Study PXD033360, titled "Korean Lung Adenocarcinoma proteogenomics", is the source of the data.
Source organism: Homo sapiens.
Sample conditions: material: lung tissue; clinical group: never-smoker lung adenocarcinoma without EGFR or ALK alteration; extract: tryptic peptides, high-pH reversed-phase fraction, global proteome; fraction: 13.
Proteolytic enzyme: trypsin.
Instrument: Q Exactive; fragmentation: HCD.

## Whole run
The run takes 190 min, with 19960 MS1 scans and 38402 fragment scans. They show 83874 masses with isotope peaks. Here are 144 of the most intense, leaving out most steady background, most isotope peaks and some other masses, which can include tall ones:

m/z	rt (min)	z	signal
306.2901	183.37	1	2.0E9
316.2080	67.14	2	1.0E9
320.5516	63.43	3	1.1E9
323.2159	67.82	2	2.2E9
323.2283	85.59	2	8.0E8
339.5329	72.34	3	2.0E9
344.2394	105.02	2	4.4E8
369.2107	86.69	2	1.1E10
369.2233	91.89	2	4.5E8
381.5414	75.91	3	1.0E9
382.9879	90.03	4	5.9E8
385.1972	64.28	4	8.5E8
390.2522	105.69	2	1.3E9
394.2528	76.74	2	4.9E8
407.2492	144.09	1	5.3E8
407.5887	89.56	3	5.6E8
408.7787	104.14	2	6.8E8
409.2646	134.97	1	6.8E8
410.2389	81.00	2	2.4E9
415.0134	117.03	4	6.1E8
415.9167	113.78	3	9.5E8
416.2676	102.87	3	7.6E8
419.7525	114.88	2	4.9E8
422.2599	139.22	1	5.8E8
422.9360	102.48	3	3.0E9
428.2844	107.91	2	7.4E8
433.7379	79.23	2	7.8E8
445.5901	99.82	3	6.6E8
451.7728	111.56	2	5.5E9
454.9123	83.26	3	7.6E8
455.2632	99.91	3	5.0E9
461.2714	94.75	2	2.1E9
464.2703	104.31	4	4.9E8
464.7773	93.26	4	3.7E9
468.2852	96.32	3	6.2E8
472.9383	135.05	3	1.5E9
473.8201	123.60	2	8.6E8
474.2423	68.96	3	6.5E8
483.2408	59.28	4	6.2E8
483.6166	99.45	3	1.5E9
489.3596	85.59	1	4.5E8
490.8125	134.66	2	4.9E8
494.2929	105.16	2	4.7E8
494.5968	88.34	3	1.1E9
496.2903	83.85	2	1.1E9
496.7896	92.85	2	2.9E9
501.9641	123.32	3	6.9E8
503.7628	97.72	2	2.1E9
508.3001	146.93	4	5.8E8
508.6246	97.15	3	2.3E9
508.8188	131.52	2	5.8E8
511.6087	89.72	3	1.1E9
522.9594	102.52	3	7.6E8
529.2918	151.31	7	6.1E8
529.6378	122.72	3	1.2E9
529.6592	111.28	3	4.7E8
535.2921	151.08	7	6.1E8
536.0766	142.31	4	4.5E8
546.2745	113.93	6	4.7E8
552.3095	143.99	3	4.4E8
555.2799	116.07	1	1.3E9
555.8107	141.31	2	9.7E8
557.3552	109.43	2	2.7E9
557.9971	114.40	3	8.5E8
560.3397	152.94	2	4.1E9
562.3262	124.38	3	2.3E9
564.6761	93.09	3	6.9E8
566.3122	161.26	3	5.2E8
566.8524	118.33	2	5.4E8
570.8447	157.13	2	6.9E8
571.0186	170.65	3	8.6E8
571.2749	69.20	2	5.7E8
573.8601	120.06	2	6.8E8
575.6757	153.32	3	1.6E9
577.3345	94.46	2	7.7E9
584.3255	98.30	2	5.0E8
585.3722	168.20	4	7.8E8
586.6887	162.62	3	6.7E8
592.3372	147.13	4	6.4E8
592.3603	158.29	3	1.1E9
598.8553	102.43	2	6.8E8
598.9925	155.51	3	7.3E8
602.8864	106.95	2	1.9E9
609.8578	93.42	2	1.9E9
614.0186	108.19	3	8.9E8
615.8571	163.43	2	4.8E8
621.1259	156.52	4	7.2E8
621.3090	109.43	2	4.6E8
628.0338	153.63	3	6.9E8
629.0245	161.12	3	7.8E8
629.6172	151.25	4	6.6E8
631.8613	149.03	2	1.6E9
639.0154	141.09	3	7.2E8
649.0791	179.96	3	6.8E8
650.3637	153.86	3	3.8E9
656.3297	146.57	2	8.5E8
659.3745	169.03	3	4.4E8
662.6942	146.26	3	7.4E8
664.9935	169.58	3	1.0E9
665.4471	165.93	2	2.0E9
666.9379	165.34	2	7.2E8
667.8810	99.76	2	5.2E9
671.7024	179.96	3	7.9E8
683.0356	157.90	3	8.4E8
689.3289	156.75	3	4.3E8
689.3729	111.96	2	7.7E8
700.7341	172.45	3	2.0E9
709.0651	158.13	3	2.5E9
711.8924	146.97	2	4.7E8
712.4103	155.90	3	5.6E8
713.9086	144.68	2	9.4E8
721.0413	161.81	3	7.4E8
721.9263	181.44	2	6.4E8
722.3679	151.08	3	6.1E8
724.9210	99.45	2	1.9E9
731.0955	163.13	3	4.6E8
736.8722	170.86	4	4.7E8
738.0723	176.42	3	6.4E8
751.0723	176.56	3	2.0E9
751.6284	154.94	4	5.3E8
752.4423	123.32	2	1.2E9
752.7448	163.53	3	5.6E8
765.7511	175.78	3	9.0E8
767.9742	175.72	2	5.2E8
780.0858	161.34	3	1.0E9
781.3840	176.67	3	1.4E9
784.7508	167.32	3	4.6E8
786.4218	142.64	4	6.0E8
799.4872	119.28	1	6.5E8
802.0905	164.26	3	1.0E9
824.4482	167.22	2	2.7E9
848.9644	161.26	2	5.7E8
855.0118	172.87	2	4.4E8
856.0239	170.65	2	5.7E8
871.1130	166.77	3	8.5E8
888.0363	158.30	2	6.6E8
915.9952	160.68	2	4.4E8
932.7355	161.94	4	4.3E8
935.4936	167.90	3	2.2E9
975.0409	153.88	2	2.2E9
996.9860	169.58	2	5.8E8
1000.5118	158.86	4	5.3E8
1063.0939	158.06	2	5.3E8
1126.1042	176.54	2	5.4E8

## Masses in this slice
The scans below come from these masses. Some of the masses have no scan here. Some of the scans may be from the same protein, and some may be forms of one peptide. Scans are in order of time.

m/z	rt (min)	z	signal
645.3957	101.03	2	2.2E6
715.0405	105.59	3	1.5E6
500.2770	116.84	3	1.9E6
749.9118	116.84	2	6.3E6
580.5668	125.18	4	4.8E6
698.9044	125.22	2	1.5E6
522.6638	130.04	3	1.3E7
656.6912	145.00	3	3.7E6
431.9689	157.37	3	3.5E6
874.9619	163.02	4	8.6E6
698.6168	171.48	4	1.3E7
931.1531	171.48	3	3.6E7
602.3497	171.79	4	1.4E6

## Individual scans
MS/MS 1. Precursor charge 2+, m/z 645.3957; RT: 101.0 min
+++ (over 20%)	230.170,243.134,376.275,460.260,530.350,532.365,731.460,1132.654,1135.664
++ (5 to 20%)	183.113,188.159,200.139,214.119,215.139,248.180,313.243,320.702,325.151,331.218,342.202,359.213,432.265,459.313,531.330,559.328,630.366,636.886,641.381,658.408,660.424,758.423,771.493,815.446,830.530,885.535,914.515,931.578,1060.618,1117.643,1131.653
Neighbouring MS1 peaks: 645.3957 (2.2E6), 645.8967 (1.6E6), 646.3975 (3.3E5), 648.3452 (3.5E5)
Interpretation: (tmt)-ETVAQGVK(tmt)
Match probability: 0.99
Also possible: none close
From: Protein SAAL1 (SAAL1, Q96ER3)
Fragment assignments:
whole tag 230.17
a(1) 331.22
b(1) 359.21
y(1) 376.28
a(2) 432.27
b(2) 460.26
a(3) 531.33
y(3) 532.37
b(3) 559.33
b(4) 630.37
prec-NH3^2 636.89
y(4) 660.42
y(5) 731.46
b(5) 758.42
b(6) 815.45
y(6) 830.53
b(7) 914.52
y(7) 931.58

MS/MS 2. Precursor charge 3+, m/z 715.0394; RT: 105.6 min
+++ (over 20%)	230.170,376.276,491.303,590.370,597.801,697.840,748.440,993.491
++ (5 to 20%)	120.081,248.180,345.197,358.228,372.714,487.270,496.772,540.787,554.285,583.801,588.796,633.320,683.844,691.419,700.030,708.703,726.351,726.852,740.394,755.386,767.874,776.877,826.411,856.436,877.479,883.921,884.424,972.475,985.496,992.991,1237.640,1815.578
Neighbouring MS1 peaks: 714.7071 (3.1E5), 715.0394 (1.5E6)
Interpretation: (tmt)-QERETFSSAEGTVDK(tmt) picked at isotope +1
Match probability: 0.99
Also possible: none close
From: Transcriptional regulator ATRX (ATRX, P46100)
Fragment assignments:
Imm-F 120.08
whole tag 230.17
b(1) 358.23
y(1) 376.28
b(2) 487.27
y(2) 491.30
b(7)^2 554.29
b(8)-H2O^2 588.80
y(3) 590.37
b(8)^2 597.80
b(9)^2 633.32
y(4) 691.42
b(10)^2 697.84
prec-H2O^3 708.70
b(11)^2 726.35
b(11)^2 M+1 726.85
y(5) 748.44
b(4)-NH3 755.39
b(12)-H2O^2 767.87
b(12)^2 776.88
b(13)^2 826.41
b(5)-NH3 856.44
y(6) 877.48
b(14)^2 883.92
b(14)^2 M+1 884.42

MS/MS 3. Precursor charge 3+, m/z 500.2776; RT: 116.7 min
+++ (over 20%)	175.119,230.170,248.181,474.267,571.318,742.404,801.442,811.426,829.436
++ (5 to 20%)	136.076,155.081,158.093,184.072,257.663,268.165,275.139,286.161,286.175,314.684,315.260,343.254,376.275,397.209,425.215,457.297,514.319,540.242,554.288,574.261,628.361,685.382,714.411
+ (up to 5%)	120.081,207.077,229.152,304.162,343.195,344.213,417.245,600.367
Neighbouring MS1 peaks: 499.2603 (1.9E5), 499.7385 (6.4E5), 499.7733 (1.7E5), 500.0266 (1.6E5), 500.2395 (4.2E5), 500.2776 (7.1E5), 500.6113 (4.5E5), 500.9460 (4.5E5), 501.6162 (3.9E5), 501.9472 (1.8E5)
Interpretation: (tmt)-LNGWYMEK(tmt)
Match probability: 0.90
Also possible: none close
From: Proteasome adapter and scaffold protein ECM29 (ECPAS, Q5VYK3)
Fragment assignments:
Imm-Y 136.08
whole tag 230.17
a(1) 315.26
b(1) 343.25
y(1) 376.28
b(2) 457.30
b(3) 514.32

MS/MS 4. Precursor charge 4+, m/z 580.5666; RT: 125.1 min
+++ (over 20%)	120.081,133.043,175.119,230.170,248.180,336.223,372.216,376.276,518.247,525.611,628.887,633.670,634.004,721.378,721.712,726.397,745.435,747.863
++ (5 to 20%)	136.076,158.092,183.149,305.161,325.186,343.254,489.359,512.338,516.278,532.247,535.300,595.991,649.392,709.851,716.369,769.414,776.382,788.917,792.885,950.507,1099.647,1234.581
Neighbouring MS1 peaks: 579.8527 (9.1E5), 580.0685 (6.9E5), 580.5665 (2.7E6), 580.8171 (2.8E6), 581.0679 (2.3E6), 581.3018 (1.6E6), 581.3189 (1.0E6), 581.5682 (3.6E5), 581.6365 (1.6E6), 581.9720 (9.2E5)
Interpretation: (tmt)-IREDC(cam)C(cam)PGK(tmt)PLNVFR
Match probability: 0.99
Also possible: none close
From: Leucine--tRNA ligase, cytoplasmic (LARS1, Q9P2J5)
Fragment assignments:
Imm-F 120.08
Imm-C(cam) 133.04
y(1)-NH3 158.09
y(1) 175.12
whole tag 230.17
y(2)-NH3 305.16
PLN internal 325.19
b(1) 343.25
b(4)^2 372.22
PGK(tmt) internal 512.34
b(9)^3 525.61
b(6)^2 532.25
y(4) 535.30
y(9)^2 628.89
b(12)^3 633.67
b(12)^3 M+1 634.00
b(4)-NH3 726.40
y(6) 745.44
y(11)^2 788.92

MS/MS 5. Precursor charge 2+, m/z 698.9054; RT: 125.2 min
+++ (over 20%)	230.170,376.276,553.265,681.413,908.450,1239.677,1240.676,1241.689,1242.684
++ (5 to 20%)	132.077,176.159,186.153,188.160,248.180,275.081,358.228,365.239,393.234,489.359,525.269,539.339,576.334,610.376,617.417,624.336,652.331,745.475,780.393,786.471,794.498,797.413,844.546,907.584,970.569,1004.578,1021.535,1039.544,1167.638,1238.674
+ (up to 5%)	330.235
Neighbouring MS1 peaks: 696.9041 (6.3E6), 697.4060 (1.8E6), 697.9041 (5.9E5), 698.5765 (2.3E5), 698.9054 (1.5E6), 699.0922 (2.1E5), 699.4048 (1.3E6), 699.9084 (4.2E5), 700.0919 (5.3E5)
Interpretation: (tmt)-YC(cam)VQQLK(tmt)
Match probability: 0.99
Also possible: none close
From: Heat shock protein HSP 90-alpha (HSP90AA1, P07900) (or a close relative)
Fragment assignments:
whole tag 230.17
a(1) 365.24
y(1) 376.28
b(1) 393.23
y(2) 489.36
a(2) 525.27
b(2) 553.27
y(3) 617.42
a(3) 624.34
b(3) 652.33
y(4) 745.48
b(4) 780.39
y(5) 844.55
b(5) 908.45
y(6) 1004.58
b(6) 1021.54

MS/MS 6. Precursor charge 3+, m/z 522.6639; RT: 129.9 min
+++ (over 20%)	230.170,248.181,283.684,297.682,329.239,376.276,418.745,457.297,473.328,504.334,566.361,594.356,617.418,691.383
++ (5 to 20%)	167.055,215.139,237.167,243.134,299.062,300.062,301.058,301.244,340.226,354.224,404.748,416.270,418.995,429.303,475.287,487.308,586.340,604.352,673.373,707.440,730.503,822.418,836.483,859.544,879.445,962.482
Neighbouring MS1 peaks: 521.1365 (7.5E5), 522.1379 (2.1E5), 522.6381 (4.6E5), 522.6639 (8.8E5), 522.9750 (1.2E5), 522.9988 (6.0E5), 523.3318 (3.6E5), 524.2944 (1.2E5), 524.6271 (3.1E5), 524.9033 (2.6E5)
Interpretation: (tmt)-ARLHEILQK(tmt)
Match probability: 0.85
Also possible: none close
From: Inositol hexakisphosphate and diphosphoinositol-pentakisphosphate kinase 2 (PPIP5K2, O43314)
Fragment assignments:
whole tag 230.17
b(4)^2 354.22
y(1) 376.28
b(5)^2 418.75
a(2) 429.30
b(2) 457.30
b(6)^2 475.29
y(2)-NH3 487.31
y(2) 504.33
y(3) 617.42
b(4) 707.44
y(4) 730.50
b(5) 836.48
y(5) 859.54

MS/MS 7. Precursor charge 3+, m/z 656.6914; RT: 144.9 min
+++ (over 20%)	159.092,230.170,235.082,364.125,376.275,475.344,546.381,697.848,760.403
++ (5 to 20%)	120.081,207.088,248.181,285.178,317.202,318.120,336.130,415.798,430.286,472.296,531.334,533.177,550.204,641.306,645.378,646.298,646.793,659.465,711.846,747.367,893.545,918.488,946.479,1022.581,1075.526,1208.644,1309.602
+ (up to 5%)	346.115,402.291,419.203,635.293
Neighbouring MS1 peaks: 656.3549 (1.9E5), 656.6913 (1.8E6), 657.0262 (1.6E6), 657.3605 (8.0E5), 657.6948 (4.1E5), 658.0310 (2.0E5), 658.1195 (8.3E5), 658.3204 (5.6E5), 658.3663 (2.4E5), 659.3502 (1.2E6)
Interpretation: (tmt)-SLTNDWED(-h2o)HLAVK(tmt)
Match probability: 0.85
Also possible: none close
From: Heat shock protein HSP 90-alpha (HSP90AA1, P07900) (or a close relative)
Fragment assignments:
Imm-W 159.09
D(-h2o)H-CO internal 207.09
whole tag 230.17
D(-h2o)H internal 235.08
b(1) 317.20
ED(-h2o)H-H2O internal 346.12
ED(-h2o)H internal 364.13
y(1) 376.28
a(2) 402.29
D(-h2o)HLA internal 419.20
b(2) 430.29
y(2) 475.34
b(3) 531.33
y(3) 546.38
WED(-h2o)H internal 550.20
b(4) 645.38
b(9)-H2O^2 646.30
b(9)-NH3^2 646.79
y(4) 659.47
b(10)^2 711.85
b(11)^2 747.37
b(5) 760.40
y(6) 893.55
a(6) 918.49
b(6) 946.48
y(7) 1022.58
b(7) 1075.53
b(9) 1309.60

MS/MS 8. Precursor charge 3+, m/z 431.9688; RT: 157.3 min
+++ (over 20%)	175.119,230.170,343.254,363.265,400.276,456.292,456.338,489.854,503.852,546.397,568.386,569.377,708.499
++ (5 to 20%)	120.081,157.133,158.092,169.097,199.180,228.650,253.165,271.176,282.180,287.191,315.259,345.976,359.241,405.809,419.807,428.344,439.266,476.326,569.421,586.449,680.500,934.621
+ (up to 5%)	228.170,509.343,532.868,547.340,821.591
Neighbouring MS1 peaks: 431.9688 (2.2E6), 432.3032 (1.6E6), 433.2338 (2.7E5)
Interpretation: (tmt)-LLLRLPALR
Match probability: 0.99
Also possible: none close
From: Retinoic acid receptor RXR-alpha (RXRA, P19793) (or a close relative)
Fragment assignments:
y(1)-NH3 158.09
PA internal 169.10
y(1) 175.12
y(4)^2 228.65
whole tag 230.17
y(2)-NH3 271.18
LPA internal 282.18
a(1) 315.26
b(1) 343.25
y(3) 359.24
b(4)^2 363.27
b(5)^2 419.81
a(2) 428.34
y(4)-NH3 439.27
y(4) 456.29
b(2) 456.34
y(8)^2 476.33
b(7)^2 503.85
y(5) 569.38
b(3) 569.42
b(4)-NH3 708.50
y(8)-NH3 934.62

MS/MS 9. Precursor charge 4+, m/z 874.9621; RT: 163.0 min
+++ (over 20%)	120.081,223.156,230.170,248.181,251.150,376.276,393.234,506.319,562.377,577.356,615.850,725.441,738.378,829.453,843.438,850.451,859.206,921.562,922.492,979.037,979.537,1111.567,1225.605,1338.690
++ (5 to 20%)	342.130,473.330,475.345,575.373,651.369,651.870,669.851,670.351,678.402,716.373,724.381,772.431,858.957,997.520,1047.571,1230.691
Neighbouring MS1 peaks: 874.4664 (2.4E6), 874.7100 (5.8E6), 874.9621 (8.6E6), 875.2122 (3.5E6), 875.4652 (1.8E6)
Interpretation: (tmt)-YLATGDFGGNLHIWNLEAPEM(ox)PVYSVK(tmt) picked at isotope +1
Match probability: 0.70
Also possible: (tmt)-YLATGDFGGNLHIWNLEAP(ox)EMPVYSVK(tmt) picked at isotope +1 - 0.10; (tmt)-YLATGDFGGNLHIW(ox)NLEAPEMPVYSVK(tmt) picked at isotope +1 - 0.05
From: Dynein axonemal assembly factor 10 (DNAAF10, Q96MX6)
Fragment assignments, taking the likeliest candidate:
Imm-F 120.08
LH-CO internal 223.16
whole tag 230.17
LH internal 251.15
y(1) 376.28
b(1) 393.23
y(2) 475.35
b(2) 506.32
y(3) 562.38
b(3) 577.36
b(4) 678.40
y(4) 725.44
b(12)^2 738.38
b(6) 850.45
y(6) 921.56
b(7) 997.52
b(9) 1111.57
b(10) 1225.61
y(9)-CH4SO 1230.69
b(11) 1338.69

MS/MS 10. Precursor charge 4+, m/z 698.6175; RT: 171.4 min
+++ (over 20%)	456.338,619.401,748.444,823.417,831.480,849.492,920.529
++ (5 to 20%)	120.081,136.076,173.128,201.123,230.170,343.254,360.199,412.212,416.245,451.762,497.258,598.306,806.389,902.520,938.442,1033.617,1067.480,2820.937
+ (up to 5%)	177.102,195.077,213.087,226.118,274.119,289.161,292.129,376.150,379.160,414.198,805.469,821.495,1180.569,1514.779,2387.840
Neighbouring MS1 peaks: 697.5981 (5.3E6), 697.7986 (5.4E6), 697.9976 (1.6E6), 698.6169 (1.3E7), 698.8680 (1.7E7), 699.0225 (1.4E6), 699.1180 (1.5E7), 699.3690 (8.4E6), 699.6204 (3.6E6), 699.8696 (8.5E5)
Interpretation: (tmt)-LLYETALLSSGFSLEDPQTHANR
Match probability: 0.99
Also possible: none close
From: Heat shock protein HSP 90-alpha (HSP90AA1, P07900)
Fragment assignments:
Imm-F 120.08
Imm-Y 136.08
LS-CO internal 173.13
LS internal 201.12
DP internal 213.09
PQ internal 226.12
whole tag 230.17
SGF-H2O internal 274.12
y(2) 289.16
SGF internal 292.13
b(1) 343.25
y(3) 360.20
SSGF internal 379.16
y(7)^2 412.21
b(2) 456.34
y(4) 497.26
y(5) 598.31
b(3) 619.40
b(4) 748.44
y(7)-NH3 806.39
a(5) 821.50
y(7) 823.42
b(5)-H2O 831.48
b(5) 849.49
b(6)-H2O 902.52
b(6) 920.53
y(8) 938.44
b(7) 1033.62
y(9) 1067.48
y(10) 1180.57

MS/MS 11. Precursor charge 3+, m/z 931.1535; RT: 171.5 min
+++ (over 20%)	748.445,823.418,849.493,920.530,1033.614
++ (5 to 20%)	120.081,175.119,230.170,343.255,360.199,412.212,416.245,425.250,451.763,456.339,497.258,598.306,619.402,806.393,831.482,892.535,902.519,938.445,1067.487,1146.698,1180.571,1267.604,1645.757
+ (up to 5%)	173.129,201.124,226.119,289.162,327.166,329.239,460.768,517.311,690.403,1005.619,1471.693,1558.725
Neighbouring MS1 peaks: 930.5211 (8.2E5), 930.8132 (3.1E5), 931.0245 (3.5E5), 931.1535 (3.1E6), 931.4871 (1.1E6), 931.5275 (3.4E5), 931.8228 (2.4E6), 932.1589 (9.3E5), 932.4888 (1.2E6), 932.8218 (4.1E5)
The same neutral mass as scan 10, at another charge and at about the same time. Shared peaks include scan 10's y(3), y(4), y(5), y(7), y(7)^2, y(8), y(9) and y(10).
Interpretation: (tmt)-LLYETALLSSGFSLEDPQTHANR
Match probability: 0.99
Also possible: none close
From: Heat shock protein HSP 90-alpha (HSP90AA1, P07900)
Fragment assignments:
Imm-F 120.08
LS-CO internal 173.13
y(1) 175.12
LS internal 201.12
PQ internal 226.12
whole tag 230.17
y(2) 289.16
PQT internal 327.17
b(1) 343.26
y(3) 360.20
y(7)^2 412.21
b(2) 456.34
y(4) 497.26
y(5) 598.31
b(3) 619.40
b(4) 748.45
y(7)-NH3 806.39
y(7) 823.42
b(5)-H2O 831.48
b(5) 849.49
a(6) 892.54
b(6)-H2O 902.52
b(6) 920.53
y(8) 938.45
a(7) 1005.62
b(7) 1033.61
y(9) 1067.49
b(8) 1146.70
y(10) 1180.57
y(11) 1267.60
y(13) 1471.69
y(14) 1558.73
y(15) 1645.76

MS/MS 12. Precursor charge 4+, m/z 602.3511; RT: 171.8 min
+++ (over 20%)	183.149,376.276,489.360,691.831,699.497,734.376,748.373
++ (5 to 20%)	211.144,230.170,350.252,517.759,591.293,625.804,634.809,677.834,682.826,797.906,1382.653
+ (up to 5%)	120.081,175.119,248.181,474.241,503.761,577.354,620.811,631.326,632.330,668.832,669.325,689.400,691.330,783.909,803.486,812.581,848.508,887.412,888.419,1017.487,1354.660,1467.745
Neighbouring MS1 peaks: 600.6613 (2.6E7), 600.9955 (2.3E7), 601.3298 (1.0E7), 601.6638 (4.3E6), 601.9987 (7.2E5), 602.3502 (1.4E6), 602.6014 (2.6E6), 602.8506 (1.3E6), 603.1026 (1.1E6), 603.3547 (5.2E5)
Interpretation: (tmt)-EDRFQEFSNIVIPLIK(tmt)
Match probability: 0.99
Also possible: none close
From: Proteasome adapter and scaffold protein ECM29 (ECPAS, Q5VYK3)
Fragment assignments:
Imm-F 120.08
IP-CO internal 183.15
IP internal 211.14
whole tag 230.17
y(4)^2 350.25
y(1) 376.28
b(2) 474.24
y(2) 489.36
b(6)^2 517.76
b(7)^2 591.29
b(8)-H2O^2 625.80
b(8)^2 634.81
b(9)-H2O^2 682.83
b(9)^2 691.83
y(4) 699.50
b(10)^2 748.37
b(11)^2 797.91
y(5) 812.58
b(6)-NH3 1017.49
a(9) 1354.66
b(9) 1382.65

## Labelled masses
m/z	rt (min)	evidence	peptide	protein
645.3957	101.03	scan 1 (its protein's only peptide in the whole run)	(tmt)-ETVAQGVK(tmt)	SAAL1 (rests on one peptide)
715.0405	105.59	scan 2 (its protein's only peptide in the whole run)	(tmt)-QERETFSSAEGTVDK(tmt) picked at isotope +1	ATRX (rests on one peptide)
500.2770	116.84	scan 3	(tmt)-LNGWYMEK(tmt)	ECPAS
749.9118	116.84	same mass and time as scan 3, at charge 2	(tmt)-LNGWYMEK(tmt)	ECPAS
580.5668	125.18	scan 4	(tmt)-IREDC(cam)C(cam)PGK(tmt)PLNVFR	LARS1
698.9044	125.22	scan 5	(tmt)-YC(cam)VQQLK(tmt)	HSP90AA1 (or a close relative)
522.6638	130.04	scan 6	(tmt)-ARLHEILQK(tmt)	PPIP5K2
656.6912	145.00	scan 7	(tmt)-SLTNDWED(-h2o)HLAVK(tmt)	HSP90AA1 (or a close relative)
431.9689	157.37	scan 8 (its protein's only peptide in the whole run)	(tmt)-LLLRLPALR	RXRA (or a close relative) (rests on one peptide)
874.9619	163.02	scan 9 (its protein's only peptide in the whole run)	(tmt)-YLATGDFGGNLHIWNLEAPEM(ox)PVYSVK(tmt) picked at isotope +1 (site uncertain)	DNAAF10 (rests on one peptide)
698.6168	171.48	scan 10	(tmt)-LLYETALLSSGFSLEDPQTHANR	HSP90AA1
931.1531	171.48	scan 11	(tmt)-LLYETALLSSGFSLEDPQTHANR	HSP90AA1
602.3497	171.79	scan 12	(tmt)-EDRFQEFSNIVIPLIK(tmt)	ECPAS

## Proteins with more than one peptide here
- Scans 3 and 12: 2 peptides of Proteasome adapter and scaffold protein ECM29 (ECPAS, Q5VYK3). These scans cover residues 1443-1450 and 1648-1663 of its 1845 residues.
- Scans 5, 7, 10 and 11: 3 peptides of Heat shock protein HSP 90-alpha (HSP90AA1, P07900). These scans cover residues 315-327, 528-534 and 665-687 of its 732 residues. 2 of the peptides could also come from a close relative.